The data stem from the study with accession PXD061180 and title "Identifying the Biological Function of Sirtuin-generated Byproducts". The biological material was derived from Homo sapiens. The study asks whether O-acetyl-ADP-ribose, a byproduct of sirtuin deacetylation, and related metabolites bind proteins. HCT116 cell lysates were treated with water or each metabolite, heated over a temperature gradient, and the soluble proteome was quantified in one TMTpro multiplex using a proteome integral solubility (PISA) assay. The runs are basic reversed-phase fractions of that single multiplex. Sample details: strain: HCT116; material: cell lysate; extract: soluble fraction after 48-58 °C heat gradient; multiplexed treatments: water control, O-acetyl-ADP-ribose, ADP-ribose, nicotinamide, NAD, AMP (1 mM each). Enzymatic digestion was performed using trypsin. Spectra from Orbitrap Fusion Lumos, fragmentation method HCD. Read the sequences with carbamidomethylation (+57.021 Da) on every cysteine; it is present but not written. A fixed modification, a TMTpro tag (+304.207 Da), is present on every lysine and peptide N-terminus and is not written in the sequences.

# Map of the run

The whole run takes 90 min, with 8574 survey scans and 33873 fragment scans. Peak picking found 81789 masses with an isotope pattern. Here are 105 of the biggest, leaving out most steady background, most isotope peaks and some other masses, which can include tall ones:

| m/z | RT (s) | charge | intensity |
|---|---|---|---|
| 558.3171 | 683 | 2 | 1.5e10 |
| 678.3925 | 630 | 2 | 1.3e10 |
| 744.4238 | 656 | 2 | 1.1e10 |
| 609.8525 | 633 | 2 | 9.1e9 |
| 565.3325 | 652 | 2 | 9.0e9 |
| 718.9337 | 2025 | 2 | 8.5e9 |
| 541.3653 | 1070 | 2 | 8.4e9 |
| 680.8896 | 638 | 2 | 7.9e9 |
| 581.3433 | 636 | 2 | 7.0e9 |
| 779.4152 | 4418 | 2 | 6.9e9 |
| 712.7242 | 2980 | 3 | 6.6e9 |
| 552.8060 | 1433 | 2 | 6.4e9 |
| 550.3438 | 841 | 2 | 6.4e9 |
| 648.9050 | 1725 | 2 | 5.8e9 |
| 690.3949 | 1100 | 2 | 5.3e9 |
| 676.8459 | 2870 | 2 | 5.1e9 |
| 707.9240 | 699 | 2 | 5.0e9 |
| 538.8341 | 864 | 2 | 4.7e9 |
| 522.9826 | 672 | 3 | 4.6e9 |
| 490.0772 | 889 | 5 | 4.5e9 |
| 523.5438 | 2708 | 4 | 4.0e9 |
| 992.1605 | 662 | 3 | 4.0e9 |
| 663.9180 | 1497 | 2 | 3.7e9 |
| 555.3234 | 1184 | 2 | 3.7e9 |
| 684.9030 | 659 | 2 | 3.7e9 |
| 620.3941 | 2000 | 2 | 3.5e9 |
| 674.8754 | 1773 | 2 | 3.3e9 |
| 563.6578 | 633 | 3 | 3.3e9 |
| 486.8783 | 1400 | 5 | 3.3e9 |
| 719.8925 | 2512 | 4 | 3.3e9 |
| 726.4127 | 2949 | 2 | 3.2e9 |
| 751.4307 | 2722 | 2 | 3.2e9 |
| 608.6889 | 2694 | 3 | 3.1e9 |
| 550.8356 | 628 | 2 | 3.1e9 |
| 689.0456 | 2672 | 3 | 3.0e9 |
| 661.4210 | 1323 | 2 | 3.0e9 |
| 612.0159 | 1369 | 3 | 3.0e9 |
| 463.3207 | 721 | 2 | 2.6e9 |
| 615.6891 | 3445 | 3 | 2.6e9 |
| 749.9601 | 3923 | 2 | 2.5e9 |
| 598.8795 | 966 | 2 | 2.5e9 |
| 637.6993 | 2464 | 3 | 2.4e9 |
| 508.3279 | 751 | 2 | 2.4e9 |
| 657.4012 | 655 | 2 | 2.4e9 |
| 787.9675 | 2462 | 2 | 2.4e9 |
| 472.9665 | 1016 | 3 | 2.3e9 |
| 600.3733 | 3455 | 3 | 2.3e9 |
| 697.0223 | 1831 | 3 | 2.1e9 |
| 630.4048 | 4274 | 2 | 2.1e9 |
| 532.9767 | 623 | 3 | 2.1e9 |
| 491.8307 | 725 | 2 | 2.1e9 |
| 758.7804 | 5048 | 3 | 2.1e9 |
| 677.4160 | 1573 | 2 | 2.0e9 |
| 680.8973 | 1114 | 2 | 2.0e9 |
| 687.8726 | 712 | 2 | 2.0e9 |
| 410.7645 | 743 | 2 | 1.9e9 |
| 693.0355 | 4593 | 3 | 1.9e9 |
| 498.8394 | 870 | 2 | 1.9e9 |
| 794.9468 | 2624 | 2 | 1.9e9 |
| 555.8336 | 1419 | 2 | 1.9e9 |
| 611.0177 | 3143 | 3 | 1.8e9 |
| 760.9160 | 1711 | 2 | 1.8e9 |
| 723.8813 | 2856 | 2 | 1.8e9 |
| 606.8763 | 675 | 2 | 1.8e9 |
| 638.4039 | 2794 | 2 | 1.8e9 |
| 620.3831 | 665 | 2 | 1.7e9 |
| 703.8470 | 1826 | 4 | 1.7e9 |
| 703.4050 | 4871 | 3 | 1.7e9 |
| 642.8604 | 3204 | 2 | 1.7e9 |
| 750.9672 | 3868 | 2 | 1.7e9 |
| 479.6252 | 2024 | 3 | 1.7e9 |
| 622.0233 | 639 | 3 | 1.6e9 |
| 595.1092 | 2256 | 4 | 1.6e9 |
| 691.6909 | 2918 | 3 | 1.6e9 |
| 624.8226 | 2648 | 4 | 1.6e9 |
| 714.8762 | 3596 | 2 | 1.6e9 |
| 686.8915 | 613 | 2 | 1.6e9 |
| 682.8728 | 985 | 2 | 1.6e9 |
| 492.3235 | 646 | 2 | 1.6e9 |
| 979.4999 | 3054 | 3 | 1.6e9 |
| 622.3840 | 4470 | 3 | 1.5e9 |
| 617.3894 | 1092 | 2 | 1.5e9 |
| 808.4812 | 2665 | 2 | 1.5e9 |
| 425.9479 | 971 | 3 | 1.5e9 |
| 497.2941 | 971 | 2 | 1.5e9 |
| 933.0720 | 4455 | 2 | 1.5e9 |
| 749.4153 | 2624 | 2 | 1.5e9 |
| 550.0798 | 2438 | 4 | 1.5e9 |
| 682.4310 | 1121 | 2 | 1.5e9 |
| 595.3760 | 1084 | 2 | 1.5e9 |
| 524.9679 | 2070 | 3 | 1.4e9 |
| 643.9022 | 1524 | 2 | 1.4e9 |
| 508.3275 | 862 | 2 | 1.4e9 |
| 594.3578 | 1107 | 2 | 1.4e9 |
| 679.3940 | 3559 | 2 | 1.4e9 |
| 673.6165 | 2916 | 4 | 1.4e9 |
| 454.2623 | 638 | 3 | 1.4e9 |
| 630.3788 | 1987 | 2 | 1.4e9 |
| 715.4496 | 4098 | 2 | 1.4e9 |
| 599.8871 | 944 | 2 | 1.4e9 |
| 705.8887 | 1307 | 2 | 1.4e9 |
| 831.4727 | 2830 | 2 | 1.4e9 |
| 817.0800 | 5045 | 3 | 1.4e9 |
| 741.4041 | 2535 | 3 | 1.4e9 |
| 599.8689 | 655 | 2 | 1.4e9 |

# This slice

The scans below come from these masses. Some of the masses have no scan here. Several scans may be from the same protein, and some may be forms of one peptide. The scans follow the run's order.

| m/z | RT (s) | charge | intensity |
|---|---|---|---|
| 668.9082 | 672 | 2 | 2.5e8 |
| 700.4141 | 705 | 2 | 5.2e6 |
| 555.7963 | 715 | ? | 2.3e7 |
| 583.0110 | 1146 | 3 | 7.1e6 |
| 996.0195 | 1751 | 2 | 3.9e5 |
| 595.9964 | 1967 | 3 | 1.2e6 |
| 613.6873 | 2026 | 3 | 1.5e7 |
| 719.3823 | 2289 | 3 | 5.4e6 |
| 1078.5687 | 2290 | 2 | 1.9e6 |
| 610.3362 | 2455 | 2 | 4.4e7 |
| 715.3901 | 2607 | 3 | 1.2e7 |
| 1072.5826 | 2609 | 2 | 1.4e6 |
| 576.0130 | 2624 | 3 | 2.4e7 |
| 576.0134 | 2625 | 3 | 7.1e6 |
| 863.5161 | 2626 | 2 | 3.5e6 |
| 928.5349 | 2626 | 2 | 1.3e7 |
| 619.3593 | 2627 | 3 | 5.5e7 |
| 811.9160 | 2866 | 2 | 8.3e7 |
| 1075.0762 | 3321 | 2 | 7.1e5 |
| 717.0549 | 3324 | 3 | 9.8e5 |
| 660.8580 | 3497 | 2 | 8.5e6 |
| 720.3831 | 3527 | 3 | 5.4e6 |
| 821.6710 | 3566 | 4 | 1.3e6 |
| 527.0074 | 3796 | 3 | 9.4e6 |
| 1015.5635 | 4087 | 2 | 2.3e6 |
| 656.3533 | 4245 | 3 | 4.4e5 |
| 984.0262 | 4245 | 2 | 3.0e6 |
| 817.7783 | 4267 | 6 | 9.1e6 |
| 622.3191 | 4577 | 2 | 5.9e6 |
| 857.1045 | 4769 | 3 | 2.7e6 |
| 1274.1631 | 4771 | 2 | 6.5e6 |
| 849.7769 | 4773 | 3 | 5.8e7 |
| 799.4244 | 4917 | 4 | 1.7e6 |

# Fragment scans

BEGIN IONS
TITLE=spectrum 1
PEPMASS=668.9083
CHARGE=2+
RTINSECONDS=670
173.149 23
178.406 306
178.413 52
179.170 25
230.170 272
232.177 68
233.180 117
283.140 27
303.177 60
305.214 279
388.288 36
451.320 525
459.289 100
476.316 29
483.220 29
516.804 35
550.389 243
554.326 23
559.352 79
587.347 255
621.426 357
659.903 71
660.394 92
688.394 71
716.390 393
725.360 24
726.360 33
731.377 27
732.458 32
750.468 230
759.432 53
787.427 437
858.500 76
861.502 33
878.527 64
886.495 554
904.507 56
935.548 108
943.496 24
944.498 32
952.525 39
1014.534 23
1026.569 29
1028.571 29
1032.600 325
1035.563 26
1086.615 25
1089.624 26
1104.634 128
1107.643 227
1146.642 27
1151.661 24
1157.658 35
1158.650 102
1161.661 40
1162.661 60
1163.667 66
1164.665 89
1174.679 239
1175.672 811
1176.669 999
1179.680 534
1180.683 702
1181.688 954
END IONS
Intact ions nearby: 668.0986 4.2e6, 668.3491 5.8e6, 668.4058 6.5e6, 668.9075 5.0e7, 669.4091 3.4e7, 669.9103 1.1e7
Hits:
1. PGQEAVK | 99%
Source protein: Thioredoxin domain-containing protein 5 (TXNDC5, Q8NBS9)
Peaks accounted for:
- b6+, 886.495
- y1+, 451.320
- b5+, 787.427
- b4+, 716.390
- y3+, 621.426
- whole tag, 305.214
- b3+, 587.347
- y2+, 550.389
- y4+, 750.468
- y6+, 935.548
- b2+, 459.289
- prec-NH3++, 660.394
- a3+, 559.352
- a6+, 858.500
- a4+, 688.394
- prec-H2O++, 659.903
- y5+, 878.527
- a5+, 759.432
- y5-NH3+, 861.502
- y4-H2O+, 732.458

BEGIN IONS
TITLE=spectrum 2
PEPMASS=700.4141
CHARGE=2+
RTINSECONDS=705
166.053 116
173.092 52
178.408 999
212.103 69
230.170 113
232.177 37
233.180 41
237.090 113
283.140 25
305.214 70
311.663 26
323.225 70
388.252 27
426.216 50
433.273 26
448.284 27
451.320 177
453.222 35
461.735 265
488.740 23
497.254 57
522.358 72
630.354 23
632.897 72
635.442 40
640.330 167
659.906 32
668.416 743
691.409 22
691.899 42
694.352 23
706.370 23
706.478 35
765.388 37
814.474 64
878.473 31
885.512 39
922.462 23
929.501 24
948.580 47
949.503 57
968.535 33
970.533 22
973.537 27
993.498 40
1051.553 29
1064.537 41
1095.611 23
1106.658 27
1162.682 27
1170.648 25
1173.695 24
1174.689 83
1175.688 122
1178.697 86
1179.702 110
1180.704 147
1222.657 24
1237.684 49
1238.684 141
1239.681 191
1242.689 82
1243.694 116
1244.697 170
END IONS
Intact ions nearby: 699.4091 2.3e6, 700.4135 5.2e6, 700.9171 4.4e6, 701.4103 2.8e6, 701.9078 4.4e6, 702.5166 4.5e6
Hits:
1. M[+15.9949]NQALAK | 90%
Source protein: HAUS augmin-like complex subunit 2 (HAUS2, Q9NVX0)
Peaks accounted for:
- prec-CH4SO++, 668.416
- y1+, 451.320
- y2+, 522.358
- whole tag, 305.214
- b5-CH4SO+, 814.474
- b6+, 949.503
- y6+, 948.580
- prec-NH3++, 691.899
- y3+, 635.442
- b6-CH4SO+, 885.512
- b4+, 765.388
- y4+, 706.478
- b5+, 878.473
- b3+, 694.352
- b3-CH4SO+, 630.354
- prec-H2O++, 691.409

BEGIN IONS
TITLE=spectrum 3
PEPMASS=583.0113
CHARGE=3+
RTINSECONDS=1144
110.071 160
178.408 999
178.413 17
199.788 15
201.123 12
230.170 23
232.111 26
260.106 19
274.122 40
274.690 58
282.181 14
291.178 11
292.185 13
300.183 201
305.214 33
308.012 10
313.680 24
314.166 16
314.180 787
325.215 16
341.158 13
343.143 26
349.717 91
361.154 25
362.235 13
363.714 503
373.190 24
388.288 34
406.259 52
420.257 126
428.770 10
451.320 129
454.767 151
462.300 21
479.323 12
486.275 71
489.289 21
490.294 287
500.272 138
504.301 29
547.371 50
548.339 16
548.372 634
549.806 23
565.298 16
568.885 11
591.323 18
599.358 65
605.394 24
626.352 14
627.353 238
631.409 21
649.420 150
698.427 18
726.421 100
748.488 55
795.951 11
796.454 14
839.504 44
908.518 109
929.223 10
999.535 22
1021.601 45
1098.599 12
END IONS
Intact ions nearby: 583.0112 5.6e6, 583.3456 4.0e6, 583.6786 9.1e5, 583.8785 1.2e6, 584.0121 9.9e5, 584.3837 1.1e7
Hits:
1. GQHVICVTPK | 99%
Source protein: Histone acetyltransferase KAT8 (KAT8, Q9H7Z6)
Peaks accounted for:
- b3++, 314.180
- y2+, 548.372
- b4++, 363.714
- b2+, 490.294
- b3+, 627.353
- Imm-H, 110.071
- y5++, 454.767
- y3+, 649.420
- b6++, 500.272
- y1+, 451.320
- b5++, 420.257
- y5+, 908.518
- b4+, 726.421
- a3+, 599.358
- y2++, 274.690
- y4+, 748.488
- y6+, 1021.601
- b5+, 839.504
- internal-IC, 274.122
- whole tag, 305.214
- internal-CVT-H2O, 343.143
- internal-CV-CO, 232.111
- internal-CVT, 361.154
- internal-VIC, 373.190
- b7++, 549.806
- b6+, 999.535
- a2+, 462.300
- y3-H2O+, 631.409
- internal-CV, 260.106
- a4+, 698.427
- b8-H2O++, 591.323
- y3++, 325.215
- b1+, 362.235
- internal-VT, 201.123
- b7+, 1098.599

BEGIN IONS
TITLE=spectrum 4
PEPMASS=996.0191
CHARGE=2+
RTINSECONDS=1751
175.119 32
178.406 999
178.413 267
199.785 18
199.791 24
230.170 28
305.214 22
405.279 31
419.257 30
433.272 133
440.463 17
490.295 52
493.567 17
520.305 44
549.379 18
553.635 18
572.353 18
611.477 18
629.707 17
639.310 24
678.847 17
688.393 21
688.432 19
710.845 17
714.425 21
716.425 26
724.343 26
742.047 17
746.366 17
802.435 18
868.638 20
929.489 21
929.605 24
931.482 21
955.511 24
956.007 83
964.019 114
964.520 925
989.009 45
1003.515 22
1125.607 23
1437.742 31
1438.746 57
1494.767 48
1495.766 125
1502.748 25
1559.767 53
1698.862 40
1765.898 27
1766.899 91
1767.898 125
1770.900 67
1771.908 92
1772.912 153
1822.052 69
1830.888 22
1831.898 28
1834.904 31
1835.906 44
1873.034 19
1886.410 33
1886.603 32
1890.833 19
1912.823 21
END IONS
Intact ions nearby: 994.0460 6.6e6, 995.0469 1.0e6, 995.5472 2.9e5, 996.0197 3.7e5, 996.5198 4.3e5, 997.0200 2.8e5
Hits:
1. QGPTNEAQM[+15.9949]AAAAALAR | 90%
Source protein: UBX domain-containing protein 6 (UBXN6, Q9BZV1)
Peaks accounted for:
- b1+, 433.272
- prec-CH4SO++, 964.019
- b2+, 490.295
- y16-CH4SO+, 1494.767
- y1+, 175.119
- a1+, 405.279
- y15-CH4SO+, 1437.742
- y12-CH4SO+, 1125.607
- whole tag, 305.214
- b6+, 931.482
- b4+, 688.393
- y8+, 714.425
- b5+, 802.435
- y6+, 572.353

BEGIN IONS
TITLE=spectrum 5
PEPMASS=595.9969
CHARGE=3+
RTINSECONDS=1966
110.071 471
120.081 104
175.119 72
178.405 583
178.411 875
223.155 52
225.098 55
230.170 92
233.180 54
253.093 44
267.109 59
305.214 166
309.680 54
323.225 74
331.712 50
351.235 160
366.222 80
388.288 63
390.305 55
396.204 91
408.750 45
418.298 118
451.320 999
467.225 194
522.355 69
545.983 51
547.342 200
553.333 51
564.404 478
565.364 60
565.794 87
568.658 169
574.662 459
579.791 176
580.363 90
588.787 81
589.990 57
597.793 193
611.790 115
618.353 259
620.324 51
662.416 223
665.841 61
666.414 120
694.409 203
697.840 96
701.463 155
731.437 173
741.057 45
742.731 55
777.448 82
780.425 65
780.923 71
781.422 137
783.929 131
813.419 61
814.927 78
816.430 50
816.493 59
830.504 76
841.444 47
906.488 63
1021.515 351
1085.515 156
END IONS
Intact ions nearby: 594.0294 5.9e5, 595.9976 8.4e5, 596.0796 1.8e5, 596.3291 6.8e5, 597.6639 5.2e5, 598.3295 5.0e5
Hits:
1. IEFM[+15.9949]EDHIK | 99%
Source protein: Coiled-coil domain-containing protein 186 (CCDC186, Q7Z3E2)
Peaks accounted for:
- y1+, 451.320
- y2+, 564.404
- Imm-H, 110.071
- prec-CH4SO+++, 574.662
- b6-CH4SO+, 1021.515
- b3+, 694.409
- b2+, 547.342
- whole tag, 305.214
- y3++, 351.235
- b6+, 1085.515
- y3+, 701.463
- a3+, 666.414
- b1+, 418.298
- b7++, 611.790
- Imm-F, 120.081
- b4-CH4SO+, 777.448
- b5-CH4SO+, 906.488
- y4+, 816.493
- prec-H2O+++, 589.990
- a1+, 390.305
- y7++, 620.324
- b4+, 841.444
- y4++, 408.750

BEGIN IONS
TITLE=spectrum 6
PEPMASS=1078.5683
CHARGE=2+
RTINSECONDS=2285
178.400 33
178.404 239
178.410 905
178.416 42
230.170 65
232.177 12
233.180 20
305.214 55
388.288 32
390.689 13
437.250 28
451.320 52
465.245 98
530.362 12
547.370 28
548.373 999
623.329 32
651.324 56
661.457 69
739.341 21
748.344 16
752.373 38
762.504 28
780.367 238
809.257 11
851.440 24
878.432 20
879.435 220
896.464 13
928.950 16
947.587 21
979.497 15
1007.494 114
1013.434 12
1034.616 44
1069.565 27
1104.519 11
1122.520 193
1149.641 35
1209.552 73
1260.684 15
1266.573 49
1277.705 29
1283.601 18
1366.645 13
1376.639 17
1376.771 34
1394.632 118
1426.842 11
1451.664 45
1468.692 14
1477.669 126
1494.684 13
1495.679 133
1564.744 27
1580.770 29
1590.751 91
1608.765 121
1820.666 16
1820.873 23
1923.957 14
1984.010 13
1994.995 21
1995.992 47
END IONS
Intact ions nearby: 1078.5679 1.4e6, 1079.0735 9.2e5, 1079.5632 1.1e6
Hits:
1. CWEVQDSGQTIPK | 99%
Source protein: mRNA export factor RAE1 (RAE1, P78406)
Peaks accounted for:
- y2+, 548.373
- b3+, 780.367
- b4+, 879.435
- b6+, 1122.520
- b10+, 1495.679
- b10-H2O+, 1477.669
- b11+, 1608.765
- b9+, 1394.632
- b5+, 1007.494
- b1+, 465.245
- b11-H2O+, 1590.751
- b7+, 1209.552
- y3+, 661.457
- b2+, 651.324
- whole tag, 305.214
- y1+, 451.320
- b8+, 1266.573
- y7+, 1034.616
- a3+, 752.373
- y8+, 1149.641
- y10+, 1376.771
- a2+, 623.329
- a11+, 1580.770
- y9+, 1277.705
- a1+, 437.250
- y4+, 762.504
- prec-H2O++, 1069.565
- a4+, 851.440
- y6+, 947.587
- a5+, 979.497
- y9-NH3+, 1260.684
- a9+, 1366.645
- y2-H2O+, 530.362
- b6-H2O+, 1104.519

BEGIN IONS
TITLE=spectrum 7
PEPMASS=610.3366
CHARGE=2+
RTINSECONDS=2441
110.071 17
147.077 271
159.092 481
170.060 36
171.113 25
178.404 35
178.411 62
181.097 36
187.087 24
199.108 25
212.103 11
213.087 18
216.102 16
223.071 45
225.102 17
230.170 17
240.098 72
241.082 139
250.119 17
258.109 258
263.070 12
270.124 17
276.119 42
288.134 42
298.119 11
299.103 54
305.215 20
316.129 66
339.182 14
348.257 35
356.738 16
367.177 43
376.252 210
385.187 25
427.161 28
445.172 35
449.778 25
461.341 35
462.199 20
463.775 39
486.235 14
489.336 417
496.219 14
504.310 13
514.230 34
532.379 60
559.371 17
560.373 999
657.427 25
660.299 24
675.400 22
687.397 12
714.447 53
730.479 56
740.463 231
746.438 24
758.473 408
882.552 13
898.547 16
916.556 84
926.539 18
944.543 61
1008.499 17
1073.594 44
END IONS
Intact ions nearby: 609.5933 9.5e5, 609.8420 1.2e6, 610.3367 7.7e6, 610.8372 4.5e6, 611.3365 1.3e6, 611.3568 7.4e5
Hits:
1. ALAPTWEQ | 99%
Source protein: Thioredoxin domain-containing protein 5 (TXNDC5, Q8NBS9)
Peaks accounted for:
- b3+, 560.373
- Imm-W, 159.092
- b2+, 489.336
- b5+, 758.473
- y1+, 147.077
- y2-H2O+, 258.109
- b5-H2O+, 740.463
- b1+, 376.252
- internal-WE, 316.129
- a3+, 532.379
- a5+, 730.479
- b7+, 1073.594
- internal-PTW-H2O, 367.177
- internal-TW, 288.134
- y2+, 276.119
- internal-PT-H2O, 181.097
- y3-NH3+, 445.172
- a2+, 461.341
- a1+, 348.257
- internal-PTWE, 514.230
- internal-PTW, 385.187
- internal-PT, 199.108
- b4+, 657.427
- internal-PT-CO, 171.113
- y5+, 660.299
- y3+, 462.199
- whole tag, 305.215
- b6-H2O+, 926.539
- internal-TW-H2O, 270.124
- internal-WE-H2O, 298.119

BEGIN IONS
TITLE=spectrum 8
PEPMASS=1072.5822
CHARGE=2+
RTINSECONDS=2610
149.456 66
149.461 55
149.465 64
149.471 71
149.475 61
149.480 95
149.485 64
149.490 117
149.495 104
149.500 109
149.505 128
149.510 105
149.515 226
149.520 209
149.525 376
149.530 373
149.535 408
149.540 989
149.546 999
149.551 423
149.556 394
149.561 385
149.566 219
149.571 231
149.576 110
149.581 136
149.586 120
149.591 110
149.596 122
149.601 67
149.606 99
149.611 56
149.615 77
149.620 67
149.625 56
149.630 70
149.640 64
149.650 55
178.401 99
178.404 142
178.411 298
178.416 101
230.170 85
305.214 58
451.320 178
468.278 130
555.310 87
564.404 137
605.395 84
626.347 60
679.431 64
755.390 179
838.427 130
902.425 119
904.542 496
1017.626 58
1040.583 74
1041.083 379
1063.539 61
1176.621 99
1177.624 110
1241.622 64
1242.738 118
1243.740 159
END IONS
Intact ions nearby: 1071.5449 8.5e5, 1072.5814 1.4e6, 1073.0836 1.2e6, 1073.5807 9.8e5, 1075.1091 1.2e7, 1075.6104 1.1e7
Hits:
1. YSAEM[+15.9949]PQLPQDLK | 90%
Source protein: DNA polymerase alpha catalytic subunit (POLA1, P09884)
Peaks accounted for:
- y5+, 904.542
- b4+, 755.390
- y1+, 451.320
- y8+ M+1, 1243.740
- y2+, 564.404
- b5-CH4SO+, 838.427
- b1+, 468.278
- b5+, 902.425
- y8+, 1242.738
- b8-CH4SO+ M+1, 1177.624
- b8-CH4SO+, 1176.621
- b2+, 555.310
- prec-CH4SO++, 1040.583
- y3+, 679.431
- b7-CH4SO+, 1063.539
- b3+, 626.347
- whole tag, 305.214
- y6+, 1017.626

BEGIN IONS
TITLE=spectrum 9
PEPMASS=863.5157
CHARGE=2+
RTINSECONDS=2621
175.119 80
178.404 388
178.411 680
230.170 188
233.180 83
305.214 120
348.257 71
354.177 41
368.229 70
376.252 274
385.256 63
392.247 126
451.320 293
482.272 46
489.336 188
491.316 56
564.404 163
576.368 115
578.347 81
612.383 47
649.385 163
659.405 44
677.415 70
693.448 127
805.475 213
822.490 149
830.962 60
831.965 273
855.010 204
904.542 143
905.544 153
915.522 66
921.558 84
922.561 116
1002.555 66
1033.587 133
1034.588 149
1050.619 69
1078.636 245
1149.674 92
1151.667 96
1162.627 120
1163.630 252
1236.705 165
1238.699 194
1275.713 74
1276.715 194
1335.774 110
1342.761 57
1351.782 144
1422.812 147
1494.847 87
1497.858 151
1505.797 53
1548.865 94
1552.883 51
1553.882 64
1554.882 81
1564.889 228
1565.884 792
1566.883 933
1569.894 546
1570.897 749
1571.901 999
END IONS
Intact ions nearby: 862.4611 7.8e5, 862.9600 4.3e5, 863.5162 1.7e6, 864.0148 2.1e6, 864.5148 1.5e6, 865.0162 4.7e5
Hits:
1. ALSTQVEELK | 99%
Source protein: Coiled-coil domain-containing protein 186 (CCDC186, Q7Z3E2)
Peaks accounted for:
- y1+, 451.320
- b1+, 376.252
- b5+, 805.475
- prec-NH3++, 855.010
- b2+, 489.336
- y2+, 564.404
- b6+ M+1, 905.544
- y4+, 822.490
- b7+ M+1, 1034.588
- b6+, 904.542
- b7+, 1033.587
- y3+, 693.448
- whole tag, 305.214
- b8+, 1162.627
- b3+, 576.368
- y5+, 921.558
- b9+, 1275.713
- a1+, 348.257
- b4+, 677.415
- b4-H2O+, 659.405
Further peaks fit a co-eluting peptide: SVSAPQQIINPIR, 2+, precursor 864.01. Ions: y1+ 175.119, y3+ 385.256, b2+ 491.316, b3+ 578.347, y5+ 612.383, b4+ 649.385, b7+ 1002.555, y9+ 1078.636, y10+ 1149.674, y11+ 1236.705, y12+ 1335.774, b10+ 1342.761

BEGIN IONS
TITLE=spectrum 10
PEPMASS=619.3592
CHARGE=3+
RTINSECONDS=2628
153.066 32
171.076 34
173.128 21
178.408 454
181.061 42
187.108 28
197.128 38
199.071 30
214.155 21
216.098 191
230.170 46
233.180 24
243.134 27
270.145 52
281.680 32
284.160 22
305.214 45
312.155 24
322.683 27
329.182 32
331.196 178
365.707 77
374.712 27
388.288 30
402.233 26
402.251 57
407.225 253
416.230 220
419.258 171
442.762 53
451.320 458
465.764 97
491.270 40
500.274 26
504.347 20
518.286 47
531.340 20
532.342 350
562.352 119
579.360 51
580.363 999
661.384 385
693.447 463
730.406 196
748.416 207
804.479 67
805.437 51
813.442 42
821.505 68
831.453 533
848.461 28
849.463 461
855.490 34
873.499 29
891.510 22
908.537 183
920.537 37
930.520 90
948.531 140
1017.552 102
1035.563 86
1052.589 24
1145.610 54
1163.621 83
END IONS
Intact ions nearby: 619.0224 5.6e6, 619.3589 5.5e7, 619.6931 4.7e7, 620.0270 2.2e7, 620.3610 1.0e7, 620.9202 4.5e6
Hits:
1. NLESTVSQIEK | 99%
Source protein: Rho-associated protein kinase 1 (ROCK1, Q13464)
Peaks accounted for:
- y2+, 580.363
- b5-H2O+, 831.453
- y3+, 693.447
- b5+, 849.463
- y1+, 451.320
- b3+, 661.384
- b2+, 532.342
- b4+, 748.416
- b4-H2O+, 730.406
- internal-SQ, 216.098
- y5+, 908.537
- b1+, 419.258
- b6+, 948.531
- y2-H2O+, 562.352
- b7-H2O+, 1017.552
- b6-H2O+, 930.520
- b7+, 1035.563
- b8+, 1163.621
- y4+, 821.505
- y4-NH3+, 804.479
- y4-H2O++, 402.251
- b8-H2O+, 1145.610
- whole tag, 305.214
- a6+, 920.537
- y2-H2O++, 281.680
- internal-SQI, 329.182
- internal-VS, 187.108
- internal-LE, 243.134
- y5-NH3+, 891.510
- a2+, 504.347

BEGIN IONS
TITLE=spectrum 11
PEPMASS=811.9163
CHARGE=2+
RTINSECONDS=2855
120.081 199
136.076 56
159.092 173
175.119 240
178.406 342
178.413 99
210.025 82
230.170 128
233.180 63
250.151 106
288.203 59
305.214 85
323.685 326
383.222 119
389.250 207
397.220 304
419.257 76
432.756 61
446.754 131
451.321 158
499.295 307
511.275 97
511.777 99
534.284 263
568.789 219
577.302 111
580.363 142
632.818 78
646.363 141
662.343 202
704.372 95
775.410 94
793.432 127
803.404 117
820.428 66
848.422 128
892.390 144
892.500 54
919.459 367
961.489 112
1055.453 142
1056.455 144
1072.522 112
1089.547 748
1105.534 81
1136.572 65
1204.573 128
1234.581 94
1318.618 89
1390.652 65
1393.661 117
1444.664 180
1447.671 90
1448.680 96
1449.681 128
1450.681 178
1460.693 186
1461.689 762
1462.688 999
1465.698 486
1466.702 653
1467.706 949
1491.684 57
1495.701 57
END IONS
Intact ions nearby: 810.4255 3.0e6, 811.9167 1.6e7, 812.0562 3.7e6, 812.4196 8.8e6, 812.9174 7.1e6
Hits:
1. NDQWAWETLR | 99%
Source protein: Rho-associated protein kinase 1 (ROCK1, Q13464)
Peaks accounted for:
- y8+, 1089.547
- b5+, 919.459
- b2+, 534.284
- y1+, 175.119
- y3+, 389.250
- b3+, 662.343
- Imm-W, 159.092
- y9+, 1204.573
- b4+, 848.422
- prec-NH3++, 803.404
- y7+, 961.489
- y8-NH3+, 1072.522
- y5+, 704.372
- y6+, 775.410
- b7+, 1234.581
- whole tag, 305.214
- b6+, 1105.534
- b1+, 419.257
- a4+, 820.428
- y2+, 288.203

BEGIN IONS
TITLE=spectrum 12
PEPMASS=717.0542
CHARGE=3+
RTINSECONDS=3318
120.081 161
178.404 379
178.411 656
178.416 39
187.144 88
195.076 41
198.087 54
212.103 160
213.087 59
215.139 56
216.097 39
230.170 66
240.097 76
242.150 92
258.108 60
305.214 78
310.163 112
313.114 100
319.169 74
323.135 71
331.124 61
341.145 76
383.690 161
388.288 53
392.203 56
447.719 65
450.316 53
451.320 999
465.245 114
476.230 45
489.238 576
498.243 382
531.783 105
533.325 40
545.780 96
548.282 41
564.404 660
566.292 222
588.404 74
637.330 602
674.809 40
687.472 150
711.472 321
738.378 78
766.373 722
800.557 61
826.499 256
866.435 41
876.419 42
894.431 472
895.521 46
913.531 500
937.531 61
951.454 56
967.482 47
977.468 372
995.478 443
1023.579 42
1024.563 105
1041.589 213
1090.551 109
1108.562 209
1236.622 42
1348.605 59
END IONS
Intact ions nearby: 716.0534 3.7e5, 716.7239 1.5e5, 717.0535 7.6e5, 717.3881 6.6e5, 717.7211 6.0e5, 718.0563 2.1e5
Hits:
1. CTAEQTLQSDFLK | 99%
Source protein: Cyclin-dependent kinase 12 (CDK12, Q9NYV4)
Peaks accounted for:
- y1+, 451.320
- b4+, 766.373
- y2+, 564.404
- b3+, 637.330
- y5+, 913.531
- b5+, 894.431
- b6+, 995.478
- b6-H2O+, 977.468
- y3+, 711.472
- y4+, 826.499
- b2+, 566.292
- y6+, 1041.589
- b7+, 1108.562
- Imm-F, 120.081
- b1+, 465.245
- b7-H2O+, 1090.551
- y6-NH3+, 1024.563
- internal-QSD-H2O, 313.114
- internal-LQ, 242.150
- internal-TL-CO, 187.144
- whole tag, 305.214
- a4+, 738.378
- internal-EQ-H2O, 240.097
- internal-QSD, 331.124
- internal-EQ, 258.108
- internal-TL, 215.139
- internal-QS-H2O, 198.087
- a6+, 967.482
- y5-H2O+, 895.521
- b5-H2O+, 876.419
- b8+, 1236.622
- y6-H2O+, 1023.579
- a5+, 866.435
- b2-H2O+, 548.282
- internal-QS, 216.097

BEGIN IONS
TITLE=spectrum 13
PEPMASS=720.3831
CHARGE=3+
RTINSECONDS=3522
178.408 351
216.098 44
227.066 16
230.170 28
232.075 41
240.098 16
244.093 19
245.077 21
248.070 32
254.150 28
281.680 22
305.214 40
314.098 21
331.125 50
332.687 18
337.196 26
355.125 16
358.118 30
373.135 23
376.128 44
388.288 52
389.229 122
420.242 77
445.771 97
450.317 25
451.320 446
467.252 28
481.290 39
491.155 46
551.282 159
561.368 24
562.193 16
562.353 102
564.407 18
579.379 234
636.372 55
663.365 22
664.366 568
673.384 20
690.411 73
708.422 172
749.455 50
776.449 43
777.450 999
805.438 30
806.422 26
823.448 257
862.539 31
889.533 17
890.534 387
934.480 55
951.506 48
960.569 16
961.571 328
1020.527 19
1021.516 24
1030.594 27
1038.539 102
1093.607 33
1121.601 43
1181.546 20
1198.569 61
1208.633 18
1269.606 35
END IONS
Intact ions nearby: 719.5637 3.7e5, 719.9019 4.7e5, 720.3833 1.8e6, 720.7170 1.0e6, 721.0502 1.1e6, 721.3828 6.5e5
Hits:
1. DMLLLACSQDEQK | 99%
Source protein: Rho-associated protein kinase 1 (ROCK1, Q13464)
Peaks accounted for:
- b4+, 777.450
- b3+, 664.366
- y1+, 451.320
- b5+, 890.534
- b6+, 961.571
- y4+, 823.448
- y2+, 579.379
- y3+, 708.422
- b2+, 551.282
- y6+, 1038.539
- y2-NH3+, 562.353
- b1+, 420.242
- y3-H2O+, 690.411
- y7+, 1198.569
- y5-NH3+, 934.480
- a3+, 636.372
- internal-SQD, 331.125
- a4+, 749.455
- y5+, 951.506
- internal-CSQD, 491.155
- internal-CSQ, 376.128
- internal-SQ, 216.098
- b7+, 1121.601
- internal-AC, 232.075
- whole tag, 305.214
- y8+, 1269.606
- a7+, 1093.607
- internal-CS, 248.070
- a5+, 862.539
- internal-CSQ-H2O, 358.118
- y4-H2O+, 805.438
- y5-H2O++, 467.252
- y4-NH3+, 806.422
- y6-NH3+, 1021.516
- y2-H2O+, 561.368
- internal-QDE, 373.135
- y2-NH3++, 281.680
- internal-DE, 245.077
- y7-NH3+, 1181.546
- internal-QD, 244.093
- y6-H2O+, 1020.527
- b8+, 1208.633
- internal-QDE-H2O, 355.125
- internal-DE-H2O, 227.066

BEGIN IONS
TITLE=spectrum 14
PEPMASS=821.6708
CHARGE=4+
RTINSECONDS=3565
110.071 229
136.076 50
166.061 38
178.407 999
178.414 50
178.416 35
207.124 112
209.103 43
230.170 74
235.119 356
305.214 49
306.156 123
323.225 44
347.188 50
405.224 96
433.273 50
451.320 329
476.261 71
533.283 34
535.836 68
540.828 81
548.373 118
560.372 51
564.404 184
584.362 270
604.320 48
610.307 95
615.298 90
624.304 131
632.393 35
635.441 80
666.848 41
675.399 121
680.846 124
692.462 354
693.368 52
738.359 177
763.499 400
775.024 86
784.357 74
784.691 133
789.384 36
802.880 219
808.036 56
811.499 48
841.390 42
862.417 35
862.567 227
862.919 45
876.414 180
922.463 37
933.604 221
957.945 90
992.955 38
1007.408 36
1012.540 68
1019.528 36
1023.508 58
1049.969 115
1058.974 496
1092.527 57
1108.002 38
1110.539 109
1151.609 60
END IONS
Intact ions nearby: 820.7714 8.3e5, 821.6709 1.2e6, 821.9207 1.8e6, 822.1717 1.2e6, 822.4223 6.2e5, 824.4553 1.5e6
Hits:
1. AALDCSTSHLDEFYSDPHAVAGALK | 99%
Source protein: Rho GTPase-activating protein 17 (ARHGAP17, Q68EM7)
Peaks accounted for:
- b16++, 1058.974
- y5+, 763.499
- internal-PH, 235.119
- y4+, 692.462
- y1+, 451.320
- y9++, 584.362
- Imm-H, 110.071
- y6+, 862.567
- y7+, 933.604
- b12++, 802.880
- y2+, 564.404
- b13++, 876.414
- b11++, 738.359
- b18+++ M+1, 784.691
- b9++, 624.304
- b10++, 680.846
- internal-PHA, 306.156
- b4+, 675.399
- b16-H2O++, 1049.969
- internal-PH-CO, 207.124
- b8+, 1110.539
- internal-PHAV, 405.224
- b14++, 957.945
- b9-H2O++, 615.298
- y3+, 635.441
- b18+++, 784.357
- internal-PHAVA, 476.261
- y8++, 535.836
- b7+, 1023.508
- b8-H2O+, 1092.527
- b19+++, 808.036
- b3+, 560.372
- Imm-Y, 136.076
- whole tag, 305.214
- internal-HA, 209.103
- b6+, 922.463
- internal-PHAVAG, 533.283

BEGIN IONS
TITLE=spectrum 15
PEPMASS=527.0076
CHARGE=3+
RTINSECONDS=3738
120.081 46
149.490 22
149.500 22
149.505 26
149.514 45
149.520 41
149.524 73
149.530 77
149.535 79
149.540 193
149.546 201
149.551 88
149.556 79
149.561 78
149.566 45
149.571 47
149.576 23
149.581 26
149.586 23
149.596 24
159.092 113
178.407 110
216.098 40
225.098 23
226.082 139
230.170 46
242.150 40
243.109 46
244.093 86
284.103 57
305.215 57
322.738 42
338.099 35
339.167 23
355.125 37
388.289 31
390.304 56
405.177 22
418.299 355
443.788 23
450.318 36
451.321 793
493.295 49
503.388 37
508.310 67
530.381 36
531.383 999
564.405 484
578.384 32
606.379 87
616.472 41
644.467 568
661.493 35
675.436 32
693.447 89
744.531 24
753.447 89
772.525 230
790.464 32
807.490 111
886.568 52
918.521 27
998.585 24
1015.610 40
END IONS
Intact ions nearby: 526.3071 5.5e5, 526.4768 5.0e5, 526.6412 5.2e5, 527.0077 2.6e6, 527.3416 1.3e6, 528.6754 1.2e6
Hits:
1. LLLQNELK | 99%
Source protein: Rho-associated protein kinase 1 (ROCK1, Q13464)
Peaks accounted for:
- b2+, 531.383
- y1+, 451.321
- b3+, 644.467
- y2+, 564.405
- b1+, 418.299
- b4+, 772.525
- internal-NE-H2O, 226.082
- y4+, 807.490
- y3+, 693.447
- internal-NE, 244.093
- whole tag, 305.215
- a1+, 390.304
- b5+, 886.568
- internal-QN, 243.109
- a3+, 616.472
- internal-LQ, 242.150
- b6+, 1015.610
- internal-NE-CO, 216.098
- a2+, 503.388
- y3-H2O+, 675.436
- y4-NH3+, 790.464
- y5-NH3+, 918.521
- b6-NH3+, 998.585
- a4+, 744.531

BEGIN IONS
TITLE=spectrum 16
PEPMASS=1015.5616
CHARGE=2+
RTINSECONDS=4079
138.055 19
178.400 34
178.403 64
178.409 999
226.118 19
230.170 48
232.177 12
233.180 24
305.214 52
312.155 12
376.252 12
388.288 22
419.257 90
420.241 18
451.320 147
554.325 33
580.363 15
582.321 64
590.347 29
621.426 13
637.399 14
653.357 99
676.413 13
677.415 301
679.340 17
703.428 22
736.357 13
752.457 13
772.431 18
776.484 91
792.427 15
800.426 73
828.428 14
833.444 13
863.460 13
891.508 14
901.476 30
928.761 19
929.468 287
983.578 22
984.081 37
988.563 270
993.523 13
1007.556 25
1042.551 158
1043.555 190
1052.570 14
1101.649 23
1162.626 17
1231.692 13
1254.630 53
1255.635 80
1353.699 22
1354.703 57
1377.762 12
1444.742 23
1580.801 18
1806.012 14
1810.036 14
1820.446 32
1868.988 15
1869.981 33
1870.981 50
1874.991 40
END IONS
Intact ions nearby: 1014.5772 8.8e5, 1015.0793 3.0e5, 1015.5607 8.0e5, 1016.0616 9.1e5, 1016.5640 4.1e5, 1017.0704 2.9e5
Hits:
1. NYAFEIPDVPEK | 99%
Source protein: DNA polymerase alpha catalytic subunit (POLA1, P09884)
Peaks accounted for:
- y3+, 677.415
- b5+, 929.468
- y6+, 988.563
- b6+ M+1, 1043.555
- b6+, 1042.551
- y1+, 451.320
- b3+, 653.357
- y4+, 776.484
- b1+, 419.257
- b8+ M+1, 1255.635
- b4+, 800.426
- b2+, 582.321
- b8+, 1254.630
- whole tag, 305.214
- a2+, 554.325
- a5+, 901.476
- y7+, 1101.649
- b9+, 1353.699
- a4+, 772.431
- y2+, 580.363
- y5+, 891.508
- y9+, 1377.762
- internal-PDV, 312.155

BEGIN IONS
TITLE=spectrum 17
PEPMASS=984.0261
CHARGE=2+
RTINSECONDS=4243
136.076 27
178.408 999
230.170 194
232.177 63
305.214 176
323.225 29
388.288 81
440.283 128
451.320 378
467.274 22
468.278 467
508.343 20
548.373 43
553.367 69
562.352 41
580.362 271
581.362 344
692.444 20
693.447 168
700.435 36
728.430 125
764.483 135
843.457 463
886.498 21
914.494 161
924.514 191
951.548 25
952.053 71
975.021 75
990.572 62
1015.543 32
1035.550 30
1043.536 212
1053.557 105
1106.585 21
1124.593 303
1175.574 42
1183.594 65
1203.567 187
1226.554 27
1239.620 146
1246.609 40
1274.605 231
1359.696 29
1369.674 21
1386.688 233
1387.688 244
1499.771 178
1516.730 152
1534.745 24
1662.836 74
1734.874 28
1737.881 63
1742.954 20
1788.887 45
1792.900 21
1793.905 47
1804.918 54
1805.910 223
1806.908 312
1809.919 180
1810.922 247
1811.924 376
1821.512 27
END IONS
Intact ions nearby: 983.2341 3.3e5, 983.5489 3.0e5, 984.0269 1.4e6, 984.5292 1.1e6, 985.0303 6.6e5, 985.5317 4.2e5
Hits:
1. YIFDAECALEK | 99%
Source protein: DNA polymerase alpha catalytic subunit (POLA1, P09884)
Peaks accounted for:
- b1+, 468.278
- b4+, 843.457
- y1+, 451.320
- b2+, 581.362
- y7+, 1124.593
- y2+, 580.362
- b9+, 1387.688
- y9+, 1386.688
- b8+, 1274.605
- b6+, 1043.536
- y5+, 924.514
- b7+, 1203.567
- y10+, 1499.771
- whole tag, 305.214
- y3+, 693.447
- b5+, 914.494
- b10+, 1516.730
- y8+, 1239.620
- y4+, 764.483
- a1+, 440.283
- b3+, 728.430
- y6+, 1053.557
- prec-H2O++, 975.021
- a2+, 553.367
- a7+, 1175.574
- y2-H2O+, 562.352
- a8+, 1246.609
- a3+, 700.435
- a6+, 1015.543
- y6-H2O+, 1035.550
- a9+, 1359.696
- Imm-Y, 136.076
- a5+, 886.498
- b9-H2O+, 1369.674
- y7-H2O+, 1106.585

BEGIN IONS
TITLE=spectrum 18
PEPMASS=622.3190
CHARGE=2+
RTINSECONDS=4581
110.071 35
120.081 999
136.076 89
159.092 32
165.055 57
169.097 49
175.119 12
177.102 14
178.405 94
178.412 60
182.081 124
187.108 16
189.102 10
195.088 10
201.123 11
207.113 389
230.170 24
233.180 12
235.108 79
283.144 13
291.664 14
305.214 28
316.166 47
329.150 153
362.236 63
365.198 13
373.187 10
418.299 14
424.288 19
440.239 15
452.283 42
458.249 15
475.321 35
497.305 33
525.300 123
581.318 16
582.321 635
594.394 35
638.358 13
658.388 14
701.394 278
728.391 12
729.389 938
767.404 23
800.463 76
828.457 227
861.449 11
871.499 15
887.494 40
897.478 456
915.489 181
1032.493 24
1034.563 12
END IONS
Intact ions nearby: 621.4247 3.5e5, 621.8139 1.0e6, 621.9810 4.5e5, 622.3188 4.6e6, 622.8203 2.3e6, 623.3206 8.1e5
Hits:
1. GYGFVSFY | 99%
Source protein: Nucleolysin TIAR (TIAL1, Q01085)
Peaks accounted for:
- Imm-F, 120.081
- b4+, 729.389
- b3+, 582.321
- b6-H2O+, 897.478
- internal-SF-CO, 207.113
- a4+, 701.394
- b5+, 828.457
- b6+, 915.489
- y2+, 329.150
- y1+, 182.081
- b2+, 525.300
- Imm-Y, 136.076
- internal-SF, 235.108
- a5+, 800.463
- b1+, 362.236
- internal-VS-H2O, 169.097
- a6+, 887.494
- a2+, 497.305
- whole tag, 305.214
- internal-VS, 187.108

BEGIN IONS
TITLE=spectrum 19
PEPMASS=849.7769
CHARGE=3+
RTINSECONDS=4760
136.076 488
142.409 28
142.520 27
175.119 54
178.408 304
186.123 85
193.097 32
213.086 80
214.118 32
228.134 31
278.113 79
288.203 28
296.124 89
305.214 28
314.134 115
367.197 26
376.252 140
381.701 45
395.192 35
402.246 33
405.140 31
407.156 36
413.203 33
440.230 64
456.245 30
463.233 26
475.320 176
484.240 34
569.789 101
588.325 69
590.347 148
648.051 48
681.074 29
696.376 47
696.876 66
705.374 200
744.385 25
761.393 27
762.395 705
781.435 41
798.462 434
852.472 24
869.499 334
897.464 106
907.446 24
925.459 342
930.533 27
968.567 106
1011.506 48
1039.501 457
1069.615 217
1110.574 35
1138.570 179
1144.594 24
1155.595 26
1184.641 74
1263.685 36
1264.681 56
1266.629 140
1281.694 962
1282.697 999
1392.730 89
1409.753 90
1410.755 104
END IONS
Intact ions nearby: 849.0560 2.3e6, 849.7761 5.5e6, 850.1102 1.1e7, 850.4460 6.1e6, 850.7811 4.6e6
Hits:
1. AVDDGYNVQPDTVAPIWNLR | 99%
Source protein: Sulfite oxidase, mitochondrial (SUOX, P51687)
Peaks accounted for:
- y11+ M+1, 1282.697
- y11+, 1281.694
- b5+, 762.395
- Imm-Y, 136.076
- b7+, 1039.501
- y6+, 798.462
- b6+, 925.459
- y7+, 869.499
- y9+, 1069.615
- b4+, 705.374
- b8+, 1138.570
- b2+, 475.320
- b3+, 590.347
- b1+, 376.252
- b9+, 1266.629
- internal-PDT, 314.134
- a6+, 897.464
- y8+, 968.567
- y12+ M+1, 1410.755
- y12+, 1409.753
- y12-NH3+, 1392.730
- internal-PDT-H2O, 296.124
- internal-NV-CO, 186.123
- internal-PD, 213.086
- internal-YN, 278.113
- y10+, 1184.641
- y4+, 588.325
- y12-H2O++ M+1, 696.876
- y1+, 175.119
- a7+, 1011.506
- y12-H2O++, 696.376
- y6-NH3+, 781.435
- y11-H2O+, 1263.685
- a8+, 1110.574
- internal-PDTVA, 484.240
- internal-PDTV, 413.203
- y3+, 402.246
- internal-NV, 214.118
- internal-VQ, 228.134
- y2+, 288.203
- whole tag, 305.214
- b5-H2O+, 744.385
- y7-NH3+, 852.472
- b6-H2O+, 907.446

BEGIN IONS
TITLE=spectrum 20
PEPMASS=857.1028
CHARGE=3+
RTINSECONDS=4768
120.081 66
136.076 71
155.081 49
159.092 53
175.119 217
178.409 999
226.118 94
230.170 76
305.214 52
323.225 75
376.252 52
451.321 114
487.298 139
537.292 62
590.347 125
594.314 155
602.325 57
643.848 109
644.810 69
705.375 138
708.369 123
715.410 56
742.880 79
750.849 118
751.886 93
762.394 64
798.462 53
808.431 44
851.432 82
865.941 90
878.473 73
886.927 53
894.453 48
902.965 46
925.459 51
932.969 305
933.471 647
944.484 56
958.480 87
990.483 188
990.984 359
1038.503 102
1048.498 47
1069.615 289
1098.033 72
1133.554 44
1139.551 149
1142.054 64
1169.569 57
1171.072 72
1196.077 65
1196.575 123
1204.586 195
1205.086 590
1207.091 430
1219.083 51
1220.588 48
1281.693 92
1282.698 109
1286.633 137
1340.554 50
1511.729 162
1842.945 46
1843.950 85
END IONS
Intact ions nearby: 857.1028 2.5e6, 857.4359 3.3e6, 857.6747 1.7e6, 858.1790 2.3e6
Hits: none found

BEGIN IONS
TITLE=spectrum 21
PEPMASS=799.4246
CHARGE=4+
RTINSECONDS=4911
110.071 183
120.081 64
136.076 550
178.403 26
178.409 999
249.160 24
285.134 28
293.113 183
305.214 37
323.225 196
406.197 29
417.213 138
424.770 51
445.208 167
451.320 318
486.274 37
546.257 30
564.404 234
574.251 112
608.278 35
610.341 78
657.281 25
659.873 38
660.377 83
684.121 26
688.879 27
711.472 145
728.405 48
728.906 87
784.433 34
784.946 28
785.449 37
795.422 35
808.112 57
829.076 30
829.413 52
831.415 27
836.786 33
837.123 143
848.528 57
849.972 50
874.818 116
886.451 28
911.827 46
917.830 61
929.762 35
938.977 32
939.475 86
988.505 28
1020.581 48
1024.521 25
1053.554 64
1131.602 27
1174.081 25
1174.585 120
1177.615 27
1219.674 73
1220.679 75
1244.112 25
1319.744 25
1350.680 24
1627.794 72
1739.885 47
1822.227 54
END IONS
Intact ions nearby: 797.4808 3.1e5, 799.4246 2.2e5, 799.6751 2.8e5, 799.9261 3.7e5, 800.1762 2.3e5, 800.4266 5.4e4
Hits:
1. QGLYELSASN[-17.0265]FELHVAQGDHFIK | 15%
2. Q[-17.0265]GLYELSASNFELHVAQGDHFIK | 15%
Source protein: Thioredoxin domain-containing protein 5 (TXNDC5, Q8NBS9), if the peptide is right
Peaks accounted for, taking the likeliest candidate:
- Imm-Y, 136.076
- y1+, 451.320
- y2+, 564.404
- Imm-H, 110.071
- y3+, 711.472
- y8++, 610.341
- y8+ M+1, 1220.679
- y8+, 1219.674
- Imm-F, 120.081
- y4+, 848.528
- y4++, 424.770
- y6+, 1020.581
- y10++, 728.405
- b13+, 1739.885
- y9++, 659.873
- y11++ M+1, 785.449
- whole tag, 305.214
- b14++, 938.977
- internal-LYE, 406.197
- b15++, 988.505
- y11++, 784.946
- y7-NH3+, 1131.602
- b19++, 1174.081
- b10+, 1350.680

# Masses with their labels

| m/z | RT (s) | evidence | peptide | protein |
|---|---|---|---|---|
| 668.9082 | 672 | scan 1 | PGQEAVK | TXNDC5 |
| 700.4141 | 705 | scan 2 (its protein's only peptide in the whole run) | M[+15.9949]NQALAK | HAUS2 (rests on one peptide) |
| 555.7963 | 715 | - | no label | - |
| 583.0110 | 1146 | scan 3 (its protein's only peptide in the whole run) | GQHVICVTPK | KAT8 (rests on one peptide) |
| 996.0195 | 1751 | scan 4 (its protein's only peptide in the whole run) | QGPTNEAQM[+15.9949]AAAAALAR | UBXN6 (rests on one peptide) |
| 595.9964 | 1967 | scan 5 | IEFM[+15.9949]EDHIK | CCDC186 |
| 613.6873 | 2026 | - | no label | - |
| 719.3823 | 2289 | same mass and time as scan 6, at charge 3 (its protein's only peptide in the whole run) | CWEVQDSGQTIPK | RAE1 (rests on one peptide) |
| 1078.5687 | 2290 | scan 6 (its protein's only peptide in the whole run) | CWEVQDSGQTIPK | RAE1 (rests on one peptide) |
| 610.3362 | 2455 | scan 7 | ALAPTWEQ | TXNDC5 |
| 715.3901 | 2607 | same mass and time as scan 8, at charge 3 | YSAEM[+15.9949]PQLPQDLK | POLA1 |
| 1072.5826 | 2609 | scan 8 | YSAEM[+15.9949]PQLPQDLK | POLA1 |
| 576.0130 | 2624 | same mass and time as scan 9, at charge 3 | ALSTQVEELK | CCDC186 |
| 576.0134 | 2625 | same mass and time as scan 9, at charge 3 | ALSTQVEELK | CCDC186 |
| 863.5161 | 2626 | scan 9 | ALSTQVEELK | CCDC186 |
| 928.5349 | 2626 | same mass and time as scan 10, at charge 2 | NLESTVSQIEK | ROCK1 |
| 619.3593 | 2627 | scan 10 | NLESTVSQIEK | ROCK1 |
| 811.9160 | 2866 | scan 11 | NDQWAWETLR | ROCK1 |
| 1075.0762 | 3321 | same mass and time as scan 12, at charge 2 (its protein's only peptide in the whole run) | CTAEQTLQSDFLK | CDK12 (rests on one peptide) |
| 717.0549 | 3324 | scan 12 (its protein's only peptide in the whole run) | CTAEQTLQSDFLK | CDK12 (rests on one peptide) |
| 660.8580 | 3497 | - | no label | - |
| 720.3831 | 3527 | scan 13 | DMLLLACSQDEQK | ROCK1 |
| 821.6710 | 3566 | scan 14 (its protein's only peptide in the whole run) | AALDCSTSHLDEFYSDPHAVAGALK | ARHGAP17 (rests on one peptide) |
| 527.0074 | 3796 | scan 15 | LLLQNELK | ROCK1 |
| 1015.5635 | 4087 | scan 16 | NYAFEIPDVPEK | POLA1 |
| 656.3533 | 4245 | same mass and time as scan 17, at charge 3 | YIFDAECALEK | POLA1 |
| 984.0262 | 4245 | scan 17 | YIFDAECALEK | POLA1 |
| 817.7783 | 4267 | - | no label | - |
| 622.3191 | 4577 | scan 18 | GYGFVSFY | TIAL1 |
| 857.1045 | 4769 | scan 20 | no label | - |
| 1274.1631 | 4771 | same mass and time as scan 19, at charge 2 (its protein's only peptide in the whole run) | AVDDGYNVQPDTVAPIWNLR | SUOX (rests on one peptide) |
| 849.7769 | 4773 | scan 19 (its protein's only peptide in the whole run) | AVDDGYNVQPDTVAPIWNLR | SUOX (rests on one peptide) |
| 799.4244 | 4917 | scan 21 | QGLYELSASN[-17.0265]FELHVAQGDHFIK (only a guess) | TXNDC5, if the peptide is right |

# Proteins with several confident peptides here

- Scans 1 and 7: 2 peptides of Thioredoxin domain-containing protein 5 (TXNDC5, Q8NBS9). These scans cover residues 144-150 and 222-229 of its 432 residues. Scan 21 may belong here too.
- Scans 5 and 9: 2 peptides of Coiled-coil domain-containing protein 186 (CCDC186, Q7Z3E2). These scans cover residues 668-677 and 779-787 of its 898 residues.
- Scans 8, 16 and 17: 3 peptides of DNA polymerase alpha catalytic subunit (POLA1, P09884). These scans cover residues 438-449, 457-469 and 1397-1407 of its 1462 residues.
- Scans 10, 11, 13 and 15: 4 peptides of Rho-associated protein kinase 1 (ROCK1, Q13464). These scans cover residues 340-349, 476-486, 784-791 and 1294-1306 of its 1354 residues.